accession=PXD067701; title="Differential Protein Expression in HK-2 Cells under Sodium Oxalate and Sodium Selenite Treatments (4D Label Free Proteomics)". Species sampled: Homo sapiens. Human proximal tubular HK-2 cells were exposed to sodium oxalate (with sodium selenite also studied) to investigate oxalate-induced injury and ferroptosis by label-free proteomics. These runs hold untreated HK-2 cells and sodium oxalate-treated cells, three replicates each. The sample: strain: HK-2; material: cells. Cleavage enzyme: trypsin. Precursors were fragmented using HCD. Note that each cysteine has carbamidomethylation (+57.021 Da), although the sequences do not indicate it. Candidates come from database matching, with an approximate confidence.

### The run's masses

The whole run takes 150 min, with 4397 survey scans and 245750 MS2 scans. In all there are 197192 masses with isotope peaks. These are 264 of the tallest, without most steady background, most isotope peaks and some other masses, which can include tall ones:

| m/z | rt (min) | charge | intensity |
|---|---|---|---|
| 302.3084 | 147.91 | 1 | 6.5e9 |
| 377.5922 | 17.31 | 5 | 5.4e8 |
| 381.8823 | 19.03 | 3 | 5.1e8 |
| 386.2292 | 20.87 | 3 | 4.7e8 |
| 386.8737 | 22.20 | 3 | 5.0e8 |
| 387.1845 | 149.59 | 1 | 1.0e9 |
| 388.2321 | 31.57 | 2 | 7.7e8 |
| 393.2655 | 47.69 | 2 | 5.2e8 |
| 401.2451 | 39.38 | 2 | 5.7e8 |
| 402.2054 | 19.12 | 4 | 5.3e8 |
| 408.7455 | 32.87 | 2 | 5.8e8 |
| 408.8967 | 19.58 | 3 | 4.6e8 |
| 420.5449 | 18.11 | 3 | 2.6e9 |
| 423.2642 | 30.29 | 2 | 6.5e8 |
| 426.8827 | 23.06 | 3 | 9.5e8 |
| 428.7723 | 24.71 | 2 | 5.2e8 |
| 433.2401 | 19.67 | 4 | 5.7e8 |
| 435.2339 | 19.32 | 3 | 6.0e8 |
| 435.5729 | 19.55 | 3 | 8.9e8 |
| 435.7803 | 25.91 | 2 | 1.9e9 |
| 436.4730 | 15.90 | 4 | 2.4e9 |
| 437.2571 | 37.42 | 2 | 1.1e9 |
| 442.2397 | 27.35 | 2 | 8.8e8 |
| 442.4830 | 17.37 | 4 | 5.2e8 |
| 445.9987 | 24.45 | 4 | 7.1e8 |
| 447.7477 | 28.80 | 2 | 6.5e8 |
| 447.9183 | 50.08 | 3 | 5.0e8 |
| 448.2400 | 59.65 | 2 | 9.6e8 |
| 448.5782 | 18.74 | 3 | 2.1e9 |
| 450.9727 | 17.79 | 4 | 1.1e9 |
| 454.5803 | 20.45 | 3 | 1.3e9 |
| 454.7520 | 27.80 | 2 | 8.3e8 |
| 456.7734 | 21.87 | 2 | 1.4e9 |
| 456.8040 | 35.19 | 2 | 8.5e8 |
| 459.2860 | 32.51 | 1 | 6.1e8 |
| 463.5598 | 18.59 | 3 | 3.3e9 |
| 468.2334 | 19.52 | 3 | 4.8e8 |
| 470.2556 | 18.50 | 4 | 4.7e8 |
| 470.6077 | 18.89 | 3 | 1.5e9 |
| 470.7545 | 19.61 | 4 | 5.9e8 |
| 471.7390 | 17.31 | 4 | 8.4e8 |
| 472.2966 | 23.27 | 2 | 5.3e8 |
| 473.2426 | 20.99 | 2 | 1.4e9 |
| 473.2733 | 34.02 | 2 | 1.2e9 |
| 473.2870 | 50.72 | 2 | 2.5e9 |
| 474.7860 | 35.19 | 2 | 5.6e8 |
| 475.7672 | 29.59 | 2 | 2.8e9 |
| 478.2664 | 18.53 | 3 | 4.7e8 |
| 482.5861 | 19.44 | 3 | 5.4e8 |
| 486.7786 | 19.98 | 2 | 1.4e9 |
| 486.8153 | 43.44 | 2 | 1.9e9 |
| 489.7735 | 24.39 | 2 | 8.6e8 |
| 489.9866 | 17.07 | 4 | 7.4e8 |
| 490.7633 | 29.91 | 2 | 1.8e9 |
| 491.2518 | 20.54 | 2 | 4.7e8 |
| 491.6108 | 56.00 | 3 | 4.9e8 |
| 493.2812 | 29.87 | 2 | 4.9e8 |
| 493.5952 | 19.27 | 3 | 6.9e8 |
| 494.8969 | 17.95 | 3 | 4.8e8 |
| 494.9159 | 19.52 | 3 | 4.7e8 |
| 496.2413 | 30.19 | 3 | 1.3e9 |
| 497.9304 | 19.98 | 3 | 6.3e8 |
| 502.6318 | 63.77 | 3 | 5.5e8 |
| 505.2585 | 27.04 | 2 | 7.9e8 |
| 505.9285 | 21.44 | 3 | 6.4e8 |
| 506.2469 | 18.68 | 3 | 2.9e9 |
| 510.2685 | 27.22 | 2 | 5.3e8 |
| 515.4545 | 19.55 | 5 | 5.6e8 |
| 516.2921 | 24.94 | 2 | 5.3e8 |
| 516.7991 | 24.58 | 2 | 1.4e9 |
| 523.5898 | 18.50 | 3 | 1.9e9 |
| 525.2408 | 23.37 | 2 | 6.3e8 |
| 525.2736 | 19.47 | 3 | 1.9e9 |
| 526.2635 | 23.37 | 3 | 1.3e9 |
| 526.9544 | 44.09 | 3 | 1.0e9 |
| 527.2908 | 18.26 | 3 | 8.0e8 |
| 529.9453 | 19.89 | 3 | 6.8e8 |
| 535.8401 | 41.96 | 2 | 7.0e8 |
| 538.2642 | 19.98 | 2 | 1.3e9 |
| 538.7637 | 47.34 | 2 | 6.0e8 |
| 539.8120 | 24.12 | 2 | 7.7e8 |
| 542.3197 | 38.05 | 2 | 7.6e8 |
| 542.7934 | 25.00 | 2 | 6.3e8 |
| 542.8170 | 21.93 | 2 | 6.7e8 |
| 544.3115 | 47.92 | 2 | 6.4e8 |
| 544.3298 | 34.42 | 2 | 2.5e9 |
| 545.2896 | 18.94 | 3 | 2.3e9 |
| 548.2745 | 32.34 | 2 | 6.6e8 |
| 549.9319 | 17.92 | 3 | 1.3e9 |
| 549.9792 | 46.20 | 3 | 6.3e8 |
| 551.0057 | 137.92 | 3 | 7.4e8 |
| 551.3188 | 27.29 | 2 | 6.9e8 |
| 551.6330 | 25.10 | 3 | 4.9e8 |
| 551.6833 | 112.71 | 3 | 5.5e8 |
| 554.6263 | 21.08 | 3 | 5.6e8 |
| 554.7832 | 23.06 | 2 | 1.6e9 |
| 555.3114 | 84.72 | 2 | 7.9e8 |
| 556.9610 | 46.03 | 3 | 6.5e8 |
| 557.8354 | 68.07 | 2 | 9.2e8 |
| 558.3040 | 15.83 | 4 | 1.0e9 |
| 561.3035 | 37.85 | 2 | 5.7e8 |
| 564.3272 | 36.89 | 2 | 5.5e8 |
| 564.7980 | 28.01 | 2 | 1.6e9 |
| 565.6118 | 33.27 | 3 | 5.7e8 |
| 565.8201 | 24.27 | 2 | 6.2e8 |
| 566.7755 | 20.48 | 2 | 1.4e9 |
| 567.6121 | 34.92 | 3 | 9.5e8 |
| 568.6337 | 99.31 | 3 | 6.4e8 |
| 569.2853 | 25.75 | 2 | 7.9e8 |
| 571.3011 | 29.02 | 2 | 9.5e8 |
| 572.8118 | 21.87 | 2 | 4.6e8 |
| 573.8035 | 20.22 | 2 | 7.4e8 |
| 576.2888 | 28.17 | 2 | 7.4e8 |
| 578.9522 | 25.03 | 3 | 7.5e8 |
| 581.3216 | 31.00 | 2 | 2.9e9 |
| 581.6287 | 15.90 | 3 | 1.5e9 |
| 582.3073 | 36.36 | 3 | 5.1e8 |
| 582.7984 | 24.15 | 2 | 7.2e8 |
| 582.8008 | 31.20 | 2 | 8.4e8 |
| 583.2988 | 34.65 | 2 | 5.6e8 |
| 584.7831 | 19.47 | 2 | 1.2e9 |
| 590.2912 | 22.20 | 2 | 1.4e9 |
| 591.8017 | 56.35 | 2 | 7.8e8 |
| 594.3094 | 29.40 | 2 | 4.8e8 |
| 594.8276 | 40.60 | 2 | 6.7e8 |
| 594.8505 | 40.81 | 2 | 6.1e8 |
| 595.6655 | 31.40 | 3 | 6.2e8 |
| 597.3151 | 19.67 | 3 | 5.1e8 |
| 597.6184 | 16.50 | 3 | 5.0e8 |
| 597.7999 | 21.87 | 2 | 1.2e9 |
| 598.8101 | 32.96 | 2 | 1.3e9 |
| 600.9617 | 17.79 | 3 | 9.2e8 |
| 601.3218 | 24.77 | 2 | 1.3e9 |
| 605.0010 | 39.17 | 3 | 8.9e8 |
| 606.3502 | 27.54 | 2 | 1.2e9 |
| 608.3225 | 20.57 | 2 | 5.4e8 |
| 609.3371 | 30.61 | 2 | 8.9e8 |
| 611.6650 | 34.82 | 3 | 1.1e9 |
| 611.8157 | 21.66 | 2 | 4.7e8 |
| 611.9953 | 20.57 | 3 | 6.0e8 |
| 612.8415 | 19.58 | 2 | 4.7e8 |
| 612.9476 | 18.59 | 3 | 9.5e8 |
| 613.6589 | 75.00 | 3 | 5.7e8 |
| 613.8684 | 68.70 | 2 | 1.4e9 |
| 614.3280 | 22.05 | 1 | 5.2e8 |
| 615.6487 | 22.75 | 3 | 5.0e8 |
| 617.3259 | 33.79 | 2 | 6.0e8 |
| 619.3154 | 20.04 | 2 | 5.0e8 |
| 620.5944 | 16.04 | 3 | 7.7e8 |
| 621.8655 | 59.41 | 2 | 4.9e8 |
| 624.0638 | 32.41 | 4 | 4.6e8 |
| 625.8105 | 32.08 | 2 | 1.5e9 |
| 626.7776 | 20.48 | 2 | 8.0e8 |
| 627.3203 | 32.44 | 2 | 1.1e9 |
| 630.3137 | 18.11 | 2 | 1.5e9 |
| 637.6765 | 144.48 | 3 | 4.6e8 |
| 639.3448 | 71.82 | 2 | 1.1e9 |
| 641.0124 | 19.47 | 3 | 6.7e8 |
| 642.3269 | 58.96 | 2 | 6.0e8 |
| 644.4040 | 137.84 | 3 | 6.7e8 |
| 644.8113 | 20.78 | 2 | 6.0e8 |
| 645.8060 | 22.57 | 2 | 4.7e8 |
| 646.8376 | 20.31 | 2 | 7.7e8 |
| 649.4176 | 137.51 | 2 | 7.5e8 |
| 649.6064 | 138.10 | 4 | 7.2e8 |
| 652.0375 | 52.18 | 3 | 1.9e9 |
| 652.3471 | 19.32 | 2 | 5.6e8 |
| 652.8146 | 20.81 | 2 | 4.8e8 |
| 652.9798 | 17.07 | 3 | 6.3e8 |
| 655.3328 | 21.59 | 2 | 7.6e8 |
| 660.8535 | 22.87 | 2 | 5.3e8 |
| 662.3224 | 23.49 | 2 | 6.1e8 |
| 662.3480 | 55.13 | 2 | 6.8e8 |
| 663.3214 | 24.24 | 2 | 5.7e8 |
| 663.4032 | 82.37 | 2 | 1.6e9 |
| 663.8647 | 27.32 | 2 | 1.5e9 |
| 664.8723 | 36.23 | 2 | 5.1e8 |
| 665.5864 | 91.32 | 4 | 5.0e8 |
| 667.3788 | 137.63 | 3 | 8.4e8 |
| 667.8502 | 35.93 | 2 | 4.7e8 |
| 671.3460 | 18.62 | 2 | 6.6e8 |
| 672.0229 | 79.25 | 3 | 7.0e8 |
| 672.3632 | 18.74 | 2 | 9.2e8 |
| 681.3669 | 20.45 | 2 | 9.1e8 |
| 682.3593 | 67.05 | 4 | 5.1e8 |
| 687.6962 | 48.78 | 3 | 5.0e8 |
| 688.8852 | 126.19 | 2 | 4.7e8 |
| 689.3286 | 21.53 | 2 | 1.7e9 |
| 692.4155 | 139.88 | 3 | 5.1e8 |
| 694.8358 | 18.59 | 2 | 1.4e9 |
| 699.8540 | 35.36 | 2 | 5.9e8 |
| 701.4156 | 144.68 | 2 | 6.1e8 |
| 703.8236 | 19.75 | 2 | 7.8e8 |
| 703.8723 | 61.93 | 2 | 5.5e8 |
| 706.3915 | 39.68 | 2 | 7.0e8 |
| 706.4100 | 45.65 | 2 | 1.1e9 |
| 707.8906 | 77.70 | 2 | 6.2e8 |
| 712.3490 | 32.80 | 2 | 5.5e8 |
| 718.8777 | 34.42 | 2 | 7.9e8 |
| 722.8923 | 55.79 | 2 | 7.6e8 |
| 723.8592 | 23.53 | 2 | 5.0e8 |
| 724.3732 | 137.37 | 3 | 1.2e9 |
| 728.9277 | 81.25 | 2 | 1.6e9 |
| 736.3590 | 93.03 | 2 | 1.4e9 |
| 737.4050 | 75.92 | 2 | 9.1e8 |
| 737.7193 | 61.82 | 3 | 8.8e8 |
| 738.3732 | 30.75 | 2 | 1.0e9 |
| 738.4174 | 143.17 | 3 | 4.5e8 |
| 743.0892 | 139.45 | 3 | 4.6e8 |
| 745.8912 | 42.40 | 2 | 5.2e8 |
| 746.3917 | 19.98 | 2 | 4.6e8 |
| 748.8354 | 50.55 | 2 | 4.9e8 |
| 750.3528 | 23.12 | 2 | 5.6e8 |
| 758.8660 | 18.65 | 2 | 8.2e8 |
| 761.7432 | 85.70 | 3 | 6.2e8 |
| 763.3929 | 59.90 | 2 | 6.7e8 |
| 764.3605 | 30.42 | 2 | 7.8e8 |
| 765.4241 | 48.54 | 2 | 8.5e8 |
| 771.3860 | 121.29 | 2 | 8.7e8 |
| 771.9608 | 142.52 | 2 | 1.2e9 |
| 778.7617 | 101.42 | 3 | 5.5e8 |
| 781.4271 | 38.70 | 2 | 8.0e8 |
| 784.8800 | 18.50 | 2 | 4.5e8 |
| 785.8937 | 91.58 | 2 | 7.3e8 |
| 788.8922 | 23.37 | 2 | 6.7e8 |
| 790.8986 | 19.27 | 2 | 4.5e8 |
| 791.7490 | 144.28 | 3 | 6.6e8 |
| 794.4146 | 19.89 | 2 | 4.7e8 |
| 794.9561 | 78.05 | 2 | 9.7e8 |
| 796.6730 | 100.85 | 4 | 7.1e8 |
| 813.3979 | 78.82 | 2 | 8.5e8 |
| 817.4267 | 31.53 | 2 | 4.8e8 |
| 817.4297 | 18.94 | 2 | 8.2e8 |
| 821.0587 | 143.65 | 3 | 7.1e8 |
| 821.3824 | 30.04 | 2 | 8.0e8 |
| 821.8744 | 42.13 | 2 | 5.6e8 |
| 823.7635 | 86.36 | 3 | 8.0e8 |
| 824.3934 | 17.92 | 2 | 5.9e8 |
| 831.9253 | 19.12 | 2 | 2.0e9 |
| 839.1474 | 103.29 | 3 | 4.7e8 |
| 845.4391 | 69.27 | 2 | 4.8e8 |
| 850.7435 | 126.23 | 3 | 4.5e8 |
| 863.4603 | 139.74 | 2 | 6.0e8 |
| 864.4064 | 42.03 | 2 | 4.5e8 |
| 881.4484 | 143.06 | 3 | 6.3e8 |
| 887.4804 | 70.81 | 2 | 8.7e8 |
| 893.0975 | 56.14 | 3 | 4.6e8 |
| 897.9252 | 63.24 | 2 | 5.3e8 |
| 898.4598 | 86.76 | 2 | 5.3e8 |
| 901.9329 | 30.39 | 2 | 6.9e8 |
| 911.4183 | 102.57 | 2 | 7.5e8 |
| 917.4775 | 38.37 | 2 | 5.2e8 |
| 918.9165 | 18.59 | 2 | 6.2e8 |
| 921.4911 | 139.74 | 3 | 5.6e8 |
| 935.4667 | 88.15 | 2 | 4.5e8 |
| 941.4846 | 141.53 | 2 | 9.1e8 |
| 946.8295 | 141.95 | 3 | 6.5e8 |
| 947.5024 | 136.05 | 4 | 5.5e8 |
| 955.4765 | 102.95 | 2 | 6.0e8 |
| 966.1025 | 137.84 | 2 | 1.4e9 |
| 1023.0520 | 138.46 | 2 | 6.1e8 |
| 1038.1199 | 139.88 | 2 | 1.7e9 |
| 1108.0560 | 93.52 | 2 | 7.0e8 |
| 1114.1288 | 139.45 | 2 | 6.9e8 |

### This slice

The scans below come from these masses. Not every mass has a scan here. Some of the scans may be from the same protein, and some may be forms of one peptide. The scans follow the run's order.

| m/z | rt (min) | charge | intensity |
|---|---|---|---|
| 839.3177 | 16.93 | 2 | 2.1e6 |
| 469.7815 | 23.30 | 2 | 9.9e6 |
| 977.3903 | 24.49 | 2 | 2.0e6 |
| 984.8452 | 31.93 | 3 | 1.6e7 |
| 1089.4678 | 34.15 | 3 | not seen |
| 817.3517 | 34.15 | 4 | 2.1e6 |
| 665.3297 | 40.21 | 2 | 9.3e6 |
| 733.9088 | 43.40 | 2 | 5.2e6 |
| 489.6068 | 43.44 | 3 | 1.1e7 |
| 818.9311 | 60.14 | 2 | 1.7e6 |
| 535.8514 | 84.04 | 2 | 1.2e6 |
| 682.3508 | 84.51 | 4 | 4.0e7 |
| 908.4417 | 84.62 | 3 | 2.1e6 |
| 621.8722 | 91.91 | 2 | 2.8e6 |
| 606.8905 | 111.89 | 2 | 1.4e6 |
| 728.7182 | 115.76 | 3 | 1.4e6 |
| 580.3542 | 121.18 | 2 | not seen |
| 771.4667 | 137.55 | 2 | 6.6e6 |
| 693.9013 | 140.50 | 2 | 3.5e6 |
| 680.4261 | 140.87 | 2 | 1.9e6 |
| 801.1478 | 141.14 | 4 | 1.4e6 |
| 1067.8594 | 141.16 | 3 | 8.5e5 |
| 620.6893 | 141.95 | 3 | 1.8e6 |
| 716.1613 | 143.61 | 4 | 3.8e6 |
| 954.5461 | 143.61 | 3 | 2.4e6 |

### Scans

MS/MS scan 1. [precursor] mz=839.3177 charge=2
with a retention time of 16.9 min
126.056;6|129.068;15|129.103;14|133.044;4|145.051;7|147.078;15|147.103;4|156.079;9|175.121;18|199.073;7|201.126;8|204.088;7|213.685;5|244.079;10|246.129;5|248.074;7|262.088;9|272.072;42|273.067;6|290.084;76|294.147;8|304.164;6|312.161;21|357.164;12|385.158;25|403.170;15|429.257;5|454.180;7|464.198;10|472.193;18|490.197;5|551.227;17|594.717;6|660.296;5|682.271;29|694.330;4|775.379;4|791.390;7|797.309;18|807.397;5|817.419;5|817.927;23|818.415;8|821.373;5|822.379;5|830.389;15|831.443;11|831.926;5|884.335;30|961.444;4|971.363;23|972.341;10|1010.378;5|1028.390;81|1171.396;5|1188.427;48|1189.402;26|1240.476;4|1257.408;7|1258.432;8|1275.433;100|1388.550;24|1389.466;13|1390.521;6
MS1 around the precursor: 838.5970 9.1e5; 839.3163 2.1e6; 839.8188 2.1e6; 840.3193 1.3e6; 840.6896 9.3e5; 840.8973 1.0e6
ID: ECISCGSSDMSCER
Confidence: high
Protein: Urokinase plasminogen activator surface receptor (PLAUR, Q03405)
Annotated peaks: 1275.433 y11, 1028.390 y9, 290.084 b2, 1188.427 y10, 272.072 b2-H2O, 884.335 y7, 682.271 y5, 385.158 b3-H2O, 1388.550 y12, 971.363 y8, 797.309 y6, 175.121 y1, 472.193 b4-H2O, 551.227 y4, 403.170 b3, 464.198 y3, 262.088 a2, 1258.432 y11-NH3, 201.126 internal-IS, 248.074 internal-SC, 594.717 y10++, 304.164 y2, 1171.396 y10-NH3, 490.197 b4, 1010.378 y9-H2O, 133.044 immonium C(cam)

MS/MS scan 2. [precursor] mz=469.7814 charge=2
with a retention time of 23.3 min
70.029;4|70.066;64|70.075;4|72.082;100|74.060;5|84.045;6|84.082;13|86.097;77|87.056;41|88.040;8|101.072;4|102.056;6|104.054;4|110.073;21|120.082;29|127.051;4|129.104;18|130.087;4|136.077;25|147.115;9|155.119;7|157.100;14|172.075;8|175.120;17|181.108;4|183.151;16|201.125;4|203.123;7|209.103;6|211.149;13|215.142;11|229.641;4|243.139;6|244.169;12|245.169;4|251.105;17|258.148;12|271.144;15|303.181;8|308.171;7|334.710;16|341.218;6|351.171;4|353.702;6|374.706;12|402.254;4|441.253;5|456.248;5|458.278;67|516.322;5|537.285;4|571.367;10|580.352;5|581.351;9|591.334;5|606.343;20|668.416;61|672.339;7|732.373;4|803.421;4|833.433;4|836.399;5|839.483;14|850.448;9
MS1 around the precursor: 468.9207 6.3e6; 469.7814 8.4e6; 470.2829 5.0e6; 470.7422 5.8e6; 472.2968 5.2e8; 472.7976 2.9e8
ID: VGNPLPSVR
Confidence: high
Protein: HEAT repeat-containing protein 1 (HEATR1, Q9H583)
Annotated peaks: 72.082 immonium V, 86.097 immonium L/I, 458.278 y4, 70.066 immonium P, 668.416 y6, 87.056 immonium N, 129.104 a2, 175.120 y1, 334.710 y6++, 271.144 b3, 839.483 y8, 157.100 b2, 571.367 y5, 172.075 internal-GN, 441.253 y4-NH3, 351.171 b4-NH3, 229.641 y4++

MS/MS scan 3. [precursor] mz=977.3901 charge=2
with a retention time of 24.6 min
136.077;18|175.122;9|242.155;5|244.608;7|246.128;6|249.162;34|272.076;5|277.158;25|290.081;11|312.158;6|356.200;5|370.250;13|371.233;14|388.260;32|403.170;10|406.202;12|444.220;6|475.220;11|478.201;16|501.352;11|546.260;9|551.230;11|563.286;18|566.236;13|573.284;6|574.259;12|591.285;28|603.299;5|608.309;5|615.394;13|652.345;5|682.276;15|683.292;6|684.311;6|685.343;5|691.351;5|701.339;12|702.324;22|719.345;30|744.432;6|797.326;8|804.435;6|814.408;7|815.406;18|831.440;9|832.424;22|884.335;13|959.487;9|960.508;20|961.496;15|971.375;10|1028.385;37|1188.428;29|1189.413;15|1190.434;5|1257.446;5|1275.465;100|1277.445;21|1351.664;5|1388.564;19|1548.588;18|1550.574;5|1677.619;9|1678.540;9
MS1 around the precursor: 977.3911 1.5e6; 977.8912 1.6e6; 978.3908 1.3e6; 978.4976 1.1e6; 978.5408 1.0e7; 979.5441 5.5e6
Against scan 1, the neutral mass is about 276.14 Da heavier. Shared peaks include scan 1's y1, y4, y5, y7, y8, y9, y10 and y12. Shifted by that mass: scan 1's b2 to 566.236 (b4 here).
ID: YLECISCGSSDMSCER
Confidence: high
Protein: Urokinase plasminogen activator surface receptor (PLAUR, Q03405)
Annotated peaks: 1275.465 y11, 1028.385 y9, 249.162 a2, 1188.428 y10, 277.158 b2, 1388.564 y12, 1548.588 y13, 136.077 immonium Y, 682.276 y5, 566.236 b4, 884.335 y7, 406.202 b3, 551.230 y4, 971.375 y8, 403.170 internal-LEC, 1677.619 y14, 175.122 y1, 1257.446 y11-H2O

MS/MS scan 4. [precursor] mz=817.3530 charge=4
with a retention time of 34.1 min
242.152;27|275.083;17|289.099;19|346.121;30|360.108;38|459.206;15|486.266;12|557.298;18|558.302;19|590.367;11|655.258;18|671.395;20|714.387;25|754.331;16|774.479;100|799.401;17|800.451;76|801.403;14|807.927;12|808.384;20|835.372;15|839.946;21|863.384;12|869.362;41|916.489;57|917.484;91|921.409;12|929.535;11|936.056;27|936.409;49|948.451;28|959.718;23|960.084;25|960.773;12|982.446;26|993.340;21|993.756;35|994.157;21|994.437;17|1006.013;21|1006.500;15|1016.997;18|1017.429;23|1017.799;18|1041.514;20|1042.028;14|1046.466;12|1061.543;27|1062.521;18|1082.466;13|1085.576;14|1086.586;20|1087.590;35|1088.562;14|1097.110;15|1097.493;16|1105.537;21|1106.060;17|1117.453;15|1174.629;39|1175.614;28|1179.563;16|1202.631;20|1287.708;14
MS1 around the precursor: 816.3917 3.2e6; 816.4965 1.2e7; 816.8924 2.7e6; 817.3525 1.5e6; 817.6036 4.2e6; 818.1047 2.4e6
ID: GCATASMCQHAHLGDAFSMNHIDVSCCTK
Confidence: fairly high
Protein: Urokinase plasminogen activator surface receptor (PLAUR, Q03405)
Annotated peaks: 869.362 y7, 936.056 y24+++, 982.446 y8, 1017.429 b19++, 289.099 b3, 655.258 y5, 754.331 y6, 835.372 y14++, 1046.466 y18++, 921.409 y16++, 863.384 y22+++

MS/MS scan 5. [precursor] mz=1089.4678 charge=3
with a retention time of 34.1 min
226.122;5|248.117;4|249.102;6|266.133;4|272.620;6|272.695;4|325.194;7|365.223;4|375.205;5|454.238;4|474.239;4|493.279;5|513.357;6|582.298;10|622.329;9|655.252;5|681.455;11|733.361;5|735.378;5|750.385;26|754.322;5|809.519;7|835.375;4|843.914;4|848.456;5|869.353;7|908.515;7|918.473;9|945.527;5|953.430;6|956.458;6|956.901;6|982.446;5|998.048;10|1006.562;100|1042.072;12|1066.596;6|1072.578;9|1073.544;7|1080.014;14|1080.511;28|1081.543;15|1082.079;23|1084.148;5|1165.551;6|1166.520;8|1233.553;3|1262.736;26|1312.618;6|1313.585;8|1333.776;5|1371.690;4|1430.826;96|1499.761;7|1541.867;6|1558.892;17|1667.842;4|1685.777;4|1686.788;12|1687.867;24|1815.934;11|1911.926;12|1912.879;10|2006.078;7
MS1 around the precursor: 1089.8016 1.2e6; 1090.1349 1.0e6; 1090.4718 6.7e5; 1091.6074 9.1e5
The same neutral mass as scan 4, at another charge and at about the same time. The peaks in common include that scan's y5, y6, y7, y8 and y14++.
ID: GCATASMCQHAHLGDAFSMNHIDVSCCTK
Confidence: low
Protein: Urokinase plasminogen activator surface receptor (PLAUR, Q03405), if the peptide is right
Annotated peaks: 869.353 y7, 982.446 y8, 754.322 y6, 655.252 y5, 835.375 y14++, 1233.553 y10

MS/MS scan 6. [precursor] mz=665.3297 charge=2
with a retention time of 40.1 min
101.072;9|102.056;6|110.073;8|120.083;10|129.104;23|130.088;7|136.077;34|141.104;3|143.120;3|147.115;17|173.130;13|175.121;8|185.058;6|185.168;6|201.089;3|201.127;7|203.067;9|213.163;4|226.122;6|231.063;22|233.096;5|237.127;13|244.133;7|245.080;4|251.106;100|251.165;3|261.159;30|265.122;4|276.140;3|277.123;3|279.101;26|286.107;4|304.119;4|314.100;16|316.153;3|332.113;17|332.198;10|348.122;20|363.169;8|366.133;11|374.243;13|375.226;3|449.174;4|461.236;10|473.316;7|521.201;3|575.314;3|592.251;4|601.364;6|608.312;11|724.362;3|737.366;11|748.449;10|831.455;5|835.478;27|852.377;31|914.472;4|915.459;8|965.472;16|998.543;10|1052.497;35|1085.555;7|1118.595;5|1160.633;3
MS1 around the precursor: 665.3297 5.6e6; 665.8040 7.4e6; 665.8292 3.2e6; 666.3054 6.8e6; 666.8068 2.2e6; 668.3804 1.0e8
ID: DDTYSFQVINK
Confidence: high
Protein: HEAT repeat-containing protein 1 (HEATR1, Q9H583)
Annotated peaks: 136.077 immonium Y, 261.159 y2, 835.478 y7, 129.104 y1-H2O, 231.063 b2, 332.113 b3, 147.115 y1, 314.100 b3-H2O, 374.243 y3, 998.543 y8, 120.083 immonium F, 748.449 y6, 101.072 immonium Q, 203.067 a2, 363.169 internal-SFQ, 244.133 y2-NH3, 130.088 y1-NH3, 473.316 y4, 304.119 a3

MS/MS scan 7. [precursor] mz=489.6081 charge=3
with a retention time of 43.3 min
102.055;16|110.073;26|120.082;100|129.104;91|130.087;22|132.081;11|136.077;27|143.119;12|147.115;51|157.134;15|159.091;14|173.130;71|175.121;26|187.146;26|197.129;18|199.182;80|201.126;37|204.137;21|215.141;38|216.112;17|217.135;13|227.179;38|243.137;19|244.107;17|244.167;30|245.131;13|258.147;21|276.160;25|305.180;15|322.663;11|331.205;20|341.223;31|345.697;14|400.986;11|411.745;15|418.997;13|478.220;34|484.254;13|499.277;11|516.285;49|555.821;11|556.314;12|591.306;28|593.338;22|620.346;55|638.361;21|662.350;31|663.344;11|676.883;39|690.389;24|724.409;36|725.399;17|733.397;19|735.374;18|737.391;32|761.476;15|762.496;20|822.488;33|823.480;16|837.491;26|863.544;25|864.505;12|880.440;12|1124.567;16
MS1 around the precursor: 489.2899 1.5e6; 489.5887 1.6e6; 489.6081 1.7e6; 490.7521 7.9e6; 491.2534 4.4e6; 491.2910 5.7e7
ID: ITKPFFAAISDEK
Confidence: high
Protein: HEAT repeat-containing protein 1 (HEATR1, Q9H583)
Annotated peaks: 120.082 immonium F, 129.104 y1-H2O, 147.115 y1, 215.141 b2, 478.220 y4, 662.350 y6, 591.306 y5, 187.146 a2, 276.160 y2, 130.087 y1-NH3, 258.147 y2-H2O, 197.129 b2-H2O, 102.055 immonium E, 1124.567 y10, 880.440 y8

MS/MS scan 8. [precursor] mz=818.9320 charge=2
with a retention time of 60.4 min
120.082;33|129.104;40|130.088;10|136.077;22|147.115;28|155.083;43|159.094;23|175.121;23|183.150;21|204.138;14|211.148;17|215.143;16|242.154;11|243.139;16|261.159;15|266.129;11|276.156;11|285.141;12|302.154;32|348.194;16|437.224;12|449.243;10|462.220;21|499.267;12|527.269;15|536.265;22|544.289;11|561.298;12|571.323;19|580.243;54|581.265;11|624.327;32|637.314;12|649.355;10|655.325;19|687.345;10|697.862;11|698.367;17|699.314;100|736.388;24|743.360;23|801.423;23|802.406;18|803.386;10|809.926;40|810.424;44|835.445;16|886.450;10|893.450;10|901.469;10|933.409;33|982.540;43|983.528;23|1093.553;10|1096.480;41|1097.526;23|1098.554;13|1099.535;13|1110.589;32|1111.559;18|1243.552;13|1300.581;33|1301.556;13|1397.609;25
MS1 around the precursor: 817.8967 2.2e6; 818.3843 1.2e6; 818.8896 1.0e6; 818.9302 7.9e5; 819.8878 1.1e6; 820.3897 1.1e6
ID: ELFHQFVSLSTSGGK
Confidence: high
Protein: HEAT repeat-containing protein 1 (HEATR1, Q9H583)
Annotated peaks: 810.424 prec-NH3++, 982.540 y10, 129.104 y1-H2O, 809.926 prec-H2O++, 120.082 immonium F, 624.327 y12++, 1110.589 y11, 147.115 y1, 736.388 y8, 536.265 y6, 655.325 b5, 802.406 b6, 698.367 y13++ 13C, 243.139 b2, 835.445 y9, 348.194 y4, 215.143 a2, 527.269 b4, 261.159 y3, 204.138 y2, 637.314 b5-H2O, 499.267 a4, 697.862 y13++, 649.355 y7, 901.469 b7, 130.088 y1-NH3, 1093.553 y11-NH3, 449.243 y5

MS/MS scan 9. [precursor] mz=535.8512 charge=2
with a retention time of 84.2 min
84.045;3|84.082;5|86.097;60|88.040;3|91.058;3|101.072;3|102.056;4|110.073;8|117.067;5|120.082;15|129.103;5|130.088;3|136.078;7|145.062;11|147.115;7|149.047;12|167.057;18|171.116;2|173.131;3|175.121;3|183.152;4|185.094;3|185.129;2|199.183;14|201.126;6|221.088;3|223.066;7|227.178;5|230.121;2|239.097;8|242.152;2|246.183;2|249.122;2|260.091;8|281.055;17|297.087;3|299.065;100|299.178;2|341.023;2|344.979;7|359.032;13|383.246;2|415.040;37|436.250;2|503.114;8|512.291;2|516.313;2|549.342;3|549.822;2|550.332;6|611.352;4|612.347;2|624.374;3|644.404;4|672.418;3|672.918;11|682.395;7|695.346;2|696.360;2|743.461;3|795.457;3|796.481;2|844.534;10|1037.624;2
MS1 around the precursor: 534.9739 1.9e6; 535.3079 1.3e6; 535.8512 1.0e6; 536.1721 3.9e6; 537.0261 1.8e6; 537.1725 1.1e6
ID: not identified

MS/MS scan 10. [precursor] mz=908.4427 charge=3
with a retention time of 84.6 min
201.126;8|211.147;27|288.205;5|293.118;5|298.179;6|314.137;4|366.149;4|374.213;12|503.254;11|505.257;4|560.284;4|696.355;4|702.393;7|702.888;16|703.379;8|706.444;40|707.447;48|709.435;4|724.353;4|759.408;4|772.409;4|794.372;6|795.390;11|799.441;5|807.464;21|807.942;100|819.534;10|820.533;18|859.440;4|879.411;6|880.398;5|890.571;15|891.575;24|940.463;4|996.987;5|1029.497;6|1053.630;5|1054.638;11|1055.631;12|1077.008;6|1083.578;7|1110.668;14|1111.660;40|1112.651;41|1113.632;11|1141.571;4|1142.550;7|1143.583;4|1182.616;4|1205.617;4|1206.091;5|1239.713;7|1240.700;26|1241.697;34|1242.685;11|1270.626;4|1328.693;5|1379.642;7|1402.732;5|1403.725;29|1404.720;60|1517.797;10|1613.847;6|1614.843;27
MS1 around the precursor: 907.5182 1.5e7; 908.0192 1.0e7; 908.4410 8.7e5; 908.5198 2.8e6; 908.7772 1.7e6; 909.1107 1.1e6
ID: SPEEQCLDVVTHWIQEGEEGRPK
Confidence: low
Protein: Urokinase plasminogen activator surface receptor (PLAUR, Q03405), if the peptide is right
Annotated peaks: 1077.008 y18++, 1029.497 y9, 724.353 y12-H2O++, 940.463 y16++, 772.409 y7, 314.137 b3

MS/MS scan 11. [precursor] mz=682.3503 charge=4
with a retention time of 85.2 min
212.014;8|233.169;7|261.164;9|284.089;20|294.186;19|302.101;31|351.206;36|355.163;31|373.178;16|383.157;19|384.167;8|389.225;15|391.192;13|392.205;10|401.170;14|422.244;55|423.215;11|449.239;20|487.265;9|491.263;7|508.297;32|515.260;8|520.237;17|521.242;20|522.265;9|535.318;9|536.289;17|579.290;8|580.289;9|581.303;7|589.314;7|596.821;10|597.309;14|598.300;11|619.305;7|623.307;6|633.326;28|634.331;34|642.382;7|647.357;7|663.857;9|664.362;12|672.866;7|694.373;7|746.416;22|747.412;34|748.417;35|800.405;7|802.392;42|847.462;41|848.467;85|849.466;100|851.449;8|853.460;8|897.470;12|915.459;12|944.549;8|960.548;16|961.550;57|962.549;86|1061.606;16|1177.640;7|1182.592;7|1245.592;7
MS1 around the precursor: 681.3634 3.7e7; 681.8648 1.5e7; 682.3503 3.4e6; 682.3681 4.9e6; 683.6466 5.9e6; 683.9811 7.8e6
ID: FHIHLYNQDSLIACVLPYHETR
Confidence: low
Protein: HEAT repeat-containing protein 1 (HEATR1, Q9H583), if the peptide is right
Annotated peaks: 802.392 y6, 449.239 y7-H2O++, 897.470 y7-H2O, 915.459 y7, 1245.592 y10, 491.263 y12+++, 623.307 y10++
Looks chimeric with: EGDVLTLLESER (2+), giving 302.101 b3, 391.192 y3, 401.170 b4, 520.237 y4

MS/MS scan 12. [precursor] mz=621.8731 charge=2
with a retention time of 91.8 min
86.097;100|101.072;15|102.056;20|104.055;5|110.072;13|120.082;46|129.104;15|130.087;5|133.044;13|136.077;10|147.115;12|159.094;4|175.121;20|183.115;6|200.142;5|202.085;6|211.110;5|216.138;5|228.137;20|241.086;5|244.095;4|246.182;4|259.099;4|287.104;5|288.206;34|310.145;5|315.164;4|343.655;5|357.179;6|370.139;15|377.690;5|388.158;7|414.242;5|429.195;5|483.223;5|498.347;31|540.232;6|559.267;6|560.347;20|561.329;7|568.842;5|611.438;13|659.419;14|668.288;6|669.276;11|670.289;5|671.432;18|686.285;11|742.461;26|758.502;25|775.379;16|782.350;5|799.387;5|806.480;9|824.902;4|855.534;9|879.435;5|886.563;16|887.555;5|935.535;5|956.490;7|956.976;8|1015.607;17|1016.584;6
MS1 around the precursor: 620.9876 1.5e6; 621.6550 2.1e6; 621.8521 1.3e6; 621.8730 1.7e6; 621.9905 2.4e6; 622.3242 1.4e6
ID: LNEQFLPLIR
Confidence: high
Protein: HEAT repeat-containing protein 1 (HEATR1, Q9H583)
Annotated peaks: 86.097 immonium L/I, 120.082 immonium F, 288.206 y2, 498.347 y4, 758.502 y6, 102.056 immonium E, 175.121 y1, 228.137 b2, 1015.607 y8, 886.563 y7, 101.072 immonium Q, 611.438 y5, 357.179 b3, 200.142 a2, 211.110 b2-NH3, 244.095 internal-NE

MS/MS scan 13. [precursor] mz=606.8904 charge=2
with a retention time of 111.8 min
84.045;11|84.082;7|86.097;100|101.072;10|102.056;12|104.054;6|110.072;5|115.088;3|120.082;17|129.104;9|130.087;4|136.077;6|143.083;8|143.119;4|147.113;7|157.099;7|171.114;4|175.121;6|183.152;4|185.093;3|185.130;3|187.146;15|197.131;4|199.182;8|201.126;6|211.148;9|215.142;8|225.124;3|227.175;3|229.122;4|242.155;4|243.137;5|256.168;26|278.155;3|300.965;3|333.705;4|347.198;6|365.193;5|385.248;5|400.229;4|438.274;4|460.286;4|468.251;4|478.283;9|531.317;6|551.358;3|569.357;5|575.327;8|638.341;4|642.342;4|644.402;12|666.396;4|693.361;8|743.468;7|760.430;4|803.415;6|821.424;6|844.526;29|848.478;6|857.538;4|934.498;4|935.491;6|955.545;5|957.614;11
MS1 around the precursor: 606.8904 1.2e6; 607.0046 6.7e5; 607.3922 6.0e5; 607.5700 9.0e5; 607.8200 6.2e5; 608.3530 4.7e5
ID: AALITVLALAEK
Confidence: high
Protein: HEAT repeat-containing protein 1 (HEATR1, Q9H583)
Annotated peaks: 86.097 immonium L/I, 844.526 y8, 256.168 b3, 187.146 internal-IT-CO, 644.402 y6, 102.056 immonium E, 957.614 y9, 84.045 immonium E-H2O, 129.104 y1-H2O, 199.182 internal-LI-CO, 143.083 b2, 215.142 internal-IT, 743.468 y7, 84.082 immonium K-NH3, 147.113 y1, 531.317 y5, 201.126 internal-TV, 347.198 y3, 569.357 b6, 385.248 internal-TVLA, 460.286 y4, 197.131 internal-IT-H2O, 130.087 y1-NH3, 227.175 internal-LI, 551.358 b6-H2O, 115.088 a2, 185.130 internal-AL

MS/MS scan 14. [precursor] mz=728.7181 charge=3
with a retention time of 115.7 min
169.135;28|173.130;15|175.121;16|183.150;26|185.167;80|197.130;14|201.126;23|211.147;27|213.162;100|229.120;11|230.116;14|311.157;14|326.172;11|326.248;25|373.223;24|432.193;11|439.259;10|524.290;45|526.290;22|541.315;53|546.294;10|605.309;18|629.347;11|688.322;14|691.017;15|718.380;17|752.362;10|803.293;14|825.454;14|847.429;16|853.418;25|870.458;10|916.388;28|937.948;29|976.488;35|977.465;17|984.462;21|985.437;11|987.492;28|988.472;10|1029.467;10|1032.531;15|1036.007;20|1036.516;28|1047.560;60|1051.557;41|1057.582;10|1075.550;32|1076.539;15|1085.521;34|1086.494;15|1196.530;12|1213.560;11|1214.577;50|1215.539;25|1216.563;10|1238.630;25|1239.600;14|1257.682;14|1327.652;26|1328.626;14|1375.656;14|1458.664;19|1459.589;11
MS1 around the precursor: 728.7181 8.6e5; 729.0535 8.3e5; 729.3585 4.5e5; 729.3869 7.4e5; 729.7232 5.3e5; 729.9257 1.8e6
ID: IPVELWAHYVEELNSTQR
Confidence: high
Protein: HEAT repeat-containing protein 1 (HEATR1, Q9H583)
Annotated peaks: 976.488 y8, 1075.550 y9, 937.948 y15++, 987.492 y16++, 1036.516 y17++ 13C, 211.147 b2, 183.150 a2, 1036.007 y17++, 605.309 y5, 718.380 y6, 847.429 y7, 175.121 y1, 691.017 y17+++, 1375.656 y11, 688.322 y11++, 326.172 internal-PVE, 546.294 b9-H2O++, 439.259 b4

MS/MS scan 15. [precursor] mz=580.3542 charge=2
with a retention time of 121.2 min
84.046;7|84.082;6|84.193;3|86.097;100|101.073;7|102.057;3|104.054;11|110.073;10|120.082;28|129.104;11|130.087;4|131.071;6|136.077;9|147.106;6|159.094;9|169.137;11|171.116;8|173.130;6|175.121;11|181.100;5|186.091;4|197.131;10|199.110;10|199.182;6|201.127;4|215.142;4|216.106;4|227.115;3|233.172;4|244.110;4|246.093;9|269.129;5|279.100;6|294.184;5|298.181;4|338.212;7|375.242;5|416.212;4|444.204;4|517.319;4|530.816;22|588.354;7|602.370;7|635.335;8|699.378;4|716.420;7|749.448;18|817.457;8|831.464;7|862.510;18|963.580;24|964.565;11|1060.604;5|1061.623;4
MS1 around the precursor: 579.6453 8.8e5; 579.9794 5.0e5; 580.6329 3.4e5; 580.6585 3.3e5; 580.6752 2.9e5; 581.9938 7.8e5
ID: VPTLFNLLSR
Confidence: high
Protein: HEAT repeat-containing protein 1 (HEATR1, Q9H583)
Annotated peaks: 86.097 immonium L/I, 120.082 immonium F, 963.580 y8, 530.816 y9++, 749.448 y6, 862.510 y7, 169.137 a2, 175.121 y1, 197.131 b2, 199.110 internal-PT, 171.116 internal-PT-CO, 602.370 y5, 173.130 internal-LS-CO, 1060.604 y9, 181.100 internal-PT-H2O, 375.242 y3, 215.142 internal-TL, 298.181 b3, 201.127 internal-LS

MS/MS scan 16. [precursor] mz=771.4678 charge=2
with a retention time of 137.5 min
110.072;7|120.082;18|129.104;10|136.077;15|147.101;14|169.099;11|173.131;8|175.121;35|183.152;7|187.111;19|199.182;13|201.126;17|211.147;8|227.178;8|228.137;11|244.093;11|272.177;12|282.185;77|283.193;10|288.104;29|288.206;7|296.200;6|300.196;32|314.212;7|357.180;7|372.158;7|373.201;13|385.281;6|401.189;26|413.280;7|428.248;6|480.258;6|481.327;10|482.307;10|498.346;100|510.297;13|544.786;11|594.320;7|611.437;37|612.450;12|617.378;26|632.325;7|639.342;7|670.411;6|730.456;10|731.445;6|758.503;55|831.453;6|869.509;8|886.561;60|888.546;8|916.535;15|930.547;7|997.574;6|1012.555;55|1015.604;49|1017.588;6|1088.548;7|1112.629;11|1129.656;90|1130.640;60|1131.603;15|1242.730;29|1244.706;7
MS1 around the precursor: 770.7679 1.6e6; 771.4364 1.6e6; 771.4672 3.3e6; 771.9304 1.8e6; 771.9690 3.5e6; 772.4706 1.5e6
Against scan 12, this peptide measures about 299.19 Da heavier. The peaks in common include scan 12's y1, y2, y4, y5, y6, y7 and y8.
ID: VSLLNEQFLPLIR
Confidence: high
Protein: HEAT repeat-containing protein 1 (HEATR1, Q9H583)
Annotated peaks: 498.346 y4, 1129.656 y9, 282.185 b3-H2O, 886.561 y7, 758.503 y6, 1015.604 y8, 611.437 y5, 175.121 y1, 300.196 b3, 1242.730 y10, 187.111 b2, 120.082 immonium F, 201.126 internal-SL, 510.297 b5-NH3, 199.182 internal-LL-CO, 228.137 internal-LN, 169.099 b2-H2O, 1112.629 y9-NH3, 173.131 internal-SL-CO, 227.178 internal-LL, 211.147 internal-LP, 357.180 internal-LNE, 639.342 b6-NH3, 314.212 internal-SLL, 183.152 internal-LP-CO, 413.280 b4, 372.158 internal-NEQ, 288.206 y2, 296.200 internal-SLL-H2O

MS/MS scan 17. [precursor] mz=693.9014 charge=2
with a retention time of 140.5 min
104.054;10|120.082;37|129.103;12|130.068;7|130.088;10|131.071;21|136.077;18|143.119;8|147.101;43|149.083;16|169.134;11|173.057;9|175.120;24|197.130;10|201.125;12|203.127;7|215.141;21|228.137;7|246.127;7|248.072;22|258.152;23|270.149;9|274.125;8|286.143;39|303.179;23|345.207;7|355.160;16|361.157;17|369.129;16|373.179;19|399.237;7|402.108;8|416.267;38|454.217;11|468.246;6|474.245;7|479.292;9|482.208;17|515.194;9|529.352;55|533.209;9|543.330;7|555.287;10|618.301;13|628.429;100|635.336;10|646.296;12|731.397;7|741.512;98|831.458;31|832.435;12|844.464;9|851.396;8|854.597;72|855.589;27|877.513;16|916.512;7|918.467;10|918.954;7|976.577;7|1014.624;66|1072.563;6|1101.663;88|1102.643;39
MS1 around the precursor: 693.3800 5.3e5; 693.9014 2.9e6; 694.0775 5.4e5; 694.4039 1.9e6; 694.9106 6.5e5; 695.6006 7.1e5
ID: DGLSCLIVLLQR
Confidence: high
Protein: HEAT repeat-containing protein 1 (HEATR1, Q9H583)
Annotated peaks: 628.429 y5, 741.512 y6, 1101.663 y9, 854.597 y7, 1014.624 y8, 529.352 y4, 286.143 b3, 416.267 y3, 175.120 y1, 258.152 a3, 303.179 y2, 248.072 internal-SC, 373.179 b4, 361.157 internal-LSC, 355.160 b4-H2O, 618.301 a6, 201.125 internal-LS, 646.296 b6, 515.194 b5-H2O, 533.209 b5, 173.057 b2, 274.125 internal-CL, 474.245 internal-LSCL, 399.237 y3-NH3

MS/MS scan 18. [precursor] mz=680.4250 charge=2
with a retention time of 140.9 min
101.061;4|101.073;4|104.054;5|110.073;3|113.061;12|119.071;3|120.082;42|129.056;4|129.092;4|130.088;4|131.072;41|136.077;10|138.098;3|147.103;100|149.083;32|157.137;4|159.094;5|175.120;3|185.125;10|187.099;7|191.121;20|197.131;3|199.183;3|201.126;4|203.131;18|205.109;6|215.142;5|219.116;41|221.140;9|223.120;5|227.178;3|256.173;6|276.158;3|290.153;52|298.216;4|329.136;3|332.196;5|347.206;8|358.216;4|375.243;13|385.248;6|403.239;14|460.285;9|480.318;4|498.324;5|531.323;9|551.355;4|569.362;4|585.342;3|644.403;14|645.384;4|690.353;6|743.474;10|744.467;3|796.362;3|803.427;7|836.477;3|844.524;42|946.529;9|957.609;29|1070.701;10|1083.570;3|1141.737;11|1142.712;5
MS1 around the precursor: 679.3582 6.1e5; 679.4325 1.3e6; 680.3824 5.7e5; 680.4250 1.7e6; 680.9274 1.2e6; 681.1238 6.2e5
Compared with scan 13, this peptide measures about 147.07 Da heavier. Shared peaks include scan 13's y4, y5, y6, y7, y8 and y9. Shifted by that mass: that scan's b2 to 290.153 (b3 here), b3 to 403.239 (b4 here).
ID: FAALITVLALAEK
Confidence: high
Protein: HEAT repeat-containing protein 1 (HEATR1, Q9H583)
Annotated peaks: 290.153 b3, 120.082 immonium F, 844.524 y8, 219.116 b2, 957.609 y9, 191.121 a2, 403.239 b4, 644.403 y6, 375.243 a4, 1141.737 y11, 743.474 y7, 1070.701 y10, 531.323 y5, 460.285 y4, 385.248 internal-TVLA, 215.142 internal-IT, 201.126 internal-TV, 130.088 y1-NH3, 298.216 internal-ALI, 199.183 internal-LI-CO, 276.158 y2, 197.131 internal-IT-H2O, 227.178 internal-LI

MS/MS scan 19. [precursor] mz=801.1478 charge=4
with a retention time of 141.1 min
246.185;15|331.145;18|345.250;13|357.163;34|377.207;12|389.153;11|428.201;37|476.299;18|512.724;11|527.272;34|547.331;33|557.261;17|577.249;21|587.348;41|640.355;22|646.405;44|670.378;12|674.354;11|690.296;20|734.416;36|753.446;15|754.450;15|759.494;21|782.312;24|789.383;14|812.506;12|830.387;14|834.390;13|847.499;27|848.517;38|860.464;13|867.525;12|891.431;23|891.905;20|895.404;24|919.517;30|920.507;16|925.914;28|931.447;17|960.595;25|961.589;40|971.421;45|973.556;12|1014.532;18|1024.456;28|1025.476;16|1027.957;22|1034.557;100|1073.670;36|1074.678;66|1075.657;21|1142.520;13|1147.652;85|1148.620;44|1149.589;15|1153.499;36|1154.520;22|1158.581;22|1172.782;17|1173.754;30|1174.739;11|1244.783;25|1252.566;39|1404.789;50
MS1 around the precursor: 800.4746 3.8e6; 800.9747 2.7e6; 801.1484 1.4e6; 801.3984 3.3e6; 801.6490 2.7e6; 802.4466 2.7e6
ID: AQHSENDLEEVGKTENCIIDCLVAMVVK
Confidence: high
Protein: HEAT repeat-containing protein 1 (HEATR1, Q9H583)
Annotated peaks: 1034.557 y9, 1147.652 y10, 971.421 b17++, 646.405 y6, 1252.566 b11, 1153.499 b10, 547.331 y5, 919.517 y8, 1024.456 b9, 895.404 b8, 782.312 b7, 1027.957 b18++, 577.249 b10++, 759.494 y7, 476.299 y4, 246.185 y2, 345.250 y3, 834.390 b15++, 389.153 internal-IDC, 512.724 b9++

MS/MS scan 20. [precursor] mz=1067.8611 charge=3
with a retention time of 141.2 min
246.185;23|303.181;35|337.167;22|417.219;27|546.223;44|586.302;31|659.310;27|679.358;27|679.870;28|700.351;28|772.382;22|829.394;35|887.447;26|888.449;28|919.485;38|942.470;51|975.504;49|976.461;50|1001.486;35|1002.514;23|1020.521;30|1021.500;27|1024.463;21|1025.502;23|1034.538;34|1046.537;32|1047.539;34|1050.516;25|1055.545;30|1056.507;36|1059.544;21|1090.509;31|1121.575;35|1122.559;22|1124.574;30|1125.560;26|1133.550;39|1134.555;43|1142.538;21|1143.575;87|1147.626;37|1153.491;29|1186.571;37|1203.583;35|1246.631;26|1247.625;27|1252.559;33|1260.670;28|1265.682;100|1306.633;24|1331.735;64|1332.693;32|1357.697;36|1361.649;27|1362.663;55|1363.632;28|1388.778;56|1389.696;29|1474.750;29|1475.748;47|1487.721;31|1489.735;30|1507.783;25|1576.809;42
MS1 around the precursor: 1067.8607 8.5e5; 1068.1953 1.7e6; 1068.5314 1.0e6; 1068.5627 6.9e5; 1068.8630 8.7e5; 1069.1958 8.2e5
The same neutral mass as scan 19, in a different charge state and at about the same time. Recurring here: that scan's b9, b10, b11, y2, y9 and y10.
ID: AQHSENDLEEVGKTENCIIDCLVAMVVK
Confidence: fairly high
Protein: HEAT repeat-containing protein 1 (HEATR1, Q9H583)
Annotated peaks: 975.504 y17++, 1147.626 y10, 1001.486 y26+++, 1034.538 y9, 1252.559 b11, 1153.491 b10, 1389.696 y24++, 1363.632 b24++, 246.185 y2, 337.167 b3, 1024.463 b9

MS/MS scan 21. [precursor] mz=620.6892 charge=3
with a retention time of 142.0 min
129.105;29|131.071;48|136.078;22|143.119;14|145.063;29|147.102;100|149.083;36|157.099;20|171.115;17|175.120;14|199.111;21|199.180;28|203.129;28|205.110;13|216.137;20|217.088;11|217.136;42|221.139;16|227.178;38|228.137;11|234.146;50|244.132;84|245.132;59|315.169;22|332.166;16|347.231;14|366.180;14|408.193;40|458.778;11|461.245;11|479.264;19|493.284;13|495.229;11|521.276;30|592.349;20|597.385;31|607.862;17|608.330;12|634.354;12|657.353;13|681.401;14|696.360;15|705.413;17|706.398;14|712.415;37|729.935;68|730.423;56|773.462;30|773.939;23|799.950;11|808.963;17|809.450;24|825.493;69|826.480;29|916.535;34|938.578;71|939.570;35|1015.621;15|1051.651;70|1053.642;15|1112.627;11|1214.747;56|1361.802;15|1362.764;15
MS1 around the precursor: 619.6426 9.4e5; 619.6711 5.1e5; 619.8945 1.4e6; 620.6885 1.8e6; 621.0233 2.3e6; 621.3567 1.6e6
ID: SGVASPFYLIIDHLISK
Confidence: high
Protein: HEAT repeat-containing protein 1 (HEATR1, Q9H583)
Annotated peaks: 244.132 b3, 938.578 y8, 1051.651 y9, 825.493 y7, 729.935 y12++, 1214.747 y10, 234.146 y2, 408.193 internal-PFY, 712.415 y6, 597.385 y5, 145.063 b2, 136.078 immonium Y, 315.169 b4, 216.137 a3, 479.264 internal-IIDH, 607.862 y10++, 808.963 y14++, 332.166 internal-SPF, 1361.802 y11, 681.401 y11++, 347.231 y3, 366.180 internal-IDH, 228.137 internal-GVA, 495.229 internal-SPFY, 799.950 y14-H2O++

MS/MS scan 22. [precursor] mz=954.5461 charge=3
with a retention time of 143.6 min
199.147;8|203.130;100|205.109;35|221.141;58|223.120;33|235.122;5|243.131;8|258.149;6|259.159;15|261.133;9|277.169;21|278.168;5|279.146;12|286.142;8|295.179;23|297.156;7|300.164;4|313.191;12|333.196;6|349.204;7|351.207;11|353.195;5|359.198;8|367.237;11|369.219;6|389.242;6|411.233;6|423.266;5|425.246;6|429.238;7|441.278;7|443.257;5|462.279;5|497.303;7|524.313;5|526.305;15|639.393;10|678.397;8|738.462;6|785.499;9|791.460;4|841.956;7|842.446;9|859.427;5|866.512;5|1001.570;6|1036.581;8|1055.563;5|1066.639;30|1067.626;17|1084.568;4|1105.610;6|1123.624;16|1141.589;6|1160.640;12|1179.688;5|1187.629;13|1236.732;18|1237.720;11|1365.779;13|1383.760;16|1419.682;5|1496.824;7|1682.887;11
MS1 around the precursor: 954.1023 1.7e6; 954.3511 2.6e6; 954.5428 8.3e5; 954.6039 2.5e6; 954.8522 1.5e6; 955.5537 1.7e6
ID: VVETLPHFISPYLEGILSQVIHLEK
Confidence: high
Protein: HEAT repeat-containing protein 1 (HEATR1, Q9H583)
Annotated peaks: 1066.639 y9, 1236.732 y11, 1383.760 b12, 1123.624 b10, 526.305 y4, 1365.779 y12, 1160.640 y20++, 1682.887 b15, 639.393 y5, 1036.581 b9, 199.147 b2, 841.956 b15++, 429.238 b4, 1496.824 b13, 738.462 y6, 425.246 y7-NH3++, 1105.610 b10-H2O, 389.242 y3, 258.149 y2-H2O, 411.233 b4-H2O, 1179.688 y10, 866.512 y7, 524.313 b5-H2O

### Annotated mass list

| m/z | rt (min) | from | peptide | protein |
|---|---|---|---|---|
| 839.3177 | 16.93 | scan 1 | ECISCGSSDMSCER | PLAUR |
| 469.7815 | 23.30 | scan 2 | VGNPLPSVR | HEATR1 |
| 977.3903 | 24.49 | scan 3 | YLECISCGSSDMSCER | PLAUR |
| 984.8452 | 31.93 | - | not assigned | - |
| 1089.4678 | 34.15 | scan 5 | GCATASMCQHAHLGDAFSMNHIDVSCCTK (uncertain) | PLAUR, if the peptide is right |
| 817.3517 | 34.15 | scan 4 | GCATASMCQHAHLGDAFSMNHIDVSCCTK | PLAUR |
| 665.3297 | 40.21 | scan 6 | DDTYSFQVINK | HEATR1 |
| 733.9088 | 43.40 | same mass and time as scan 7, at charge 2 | ITKPFFAAISDEK | HEATR1 |
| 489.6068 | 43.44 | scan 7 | ITKPFFAAISDEK | HEATR1 |
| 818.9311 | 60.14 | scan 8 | ELFHQFVSLSTSGGK | HEATR1 |
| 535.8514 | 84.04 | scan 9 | not assigned | - |
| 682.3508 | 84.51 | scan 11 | FHIHLYNQDSLIACVLPYHETR (uncertain) | HEATR1, if the peptide is right |
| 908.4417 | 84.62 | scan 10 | SPEEQCLDVVTHWIQEGEEGRPK (uncertain) | PLAUR, if the peptide is right |
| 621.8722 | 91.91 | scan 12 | LNEQFLPLIR | HEATR1 |
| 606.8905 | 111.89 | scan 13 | AALITVLALAEK | HEATR1 |
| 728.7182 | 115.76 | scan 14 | IPVELWAHYVEELNSTQR | HEATR1 |
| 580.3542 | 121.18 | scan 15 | VPTLFNLLSR | HEATR1 |
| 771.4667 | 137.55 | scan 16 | VSLLNEQFLPLIR | HEATR1 |
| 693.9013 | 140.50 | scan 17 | DGLSCLIVLLQR | HEATR1 |
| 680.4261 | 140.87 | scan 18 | FAALITVLALAEK | HEATR1 |
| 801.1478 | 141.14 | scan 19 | AQHSENDLEEVGKTENCIIDCLVAMVVK | HEATR1 |
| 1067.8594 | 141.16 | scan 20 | AQHSENDLEEVGKTENCIIDCLVAMVVK | HEATR1 |
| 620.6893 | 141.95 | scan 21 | SGVASPFYLIIDHLISK | HEATR1 |
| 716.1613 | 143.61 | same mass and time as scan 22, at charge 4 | VVETLPHFISPYLEGILSQVIHLEK | HEATR1 |
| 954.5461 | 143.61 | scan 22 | VVETLPHFISPYLEGILSQVIHLEK | HEATR1 |

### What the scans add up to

- Scans 1, 3 and 4: 3 peptides of Urokinase plasminogen activator surface receptor (PLAUR, Q03405). These scans cover residues 114-129 and 262-290 of its 335 residues. Scans 5 and 10 may belong here too.
- Scans 2, 6, 7, 8, 12, 13, 14, 15, 16, 17, 18, 19, 20, 21 and 22: 14 peptides of HEAT repeat-containing protein 1 (HEATR1, Q9H583). These scans cover residues 299-310, 418-430, 458-472, 763-780, 946-962, 1110-1122, 1227-1236, 1338-1348, 1608-1616, 1767-1791, 1879-1906 and 2082-2094 of its 2144 residues. Scan 11 may belong here too.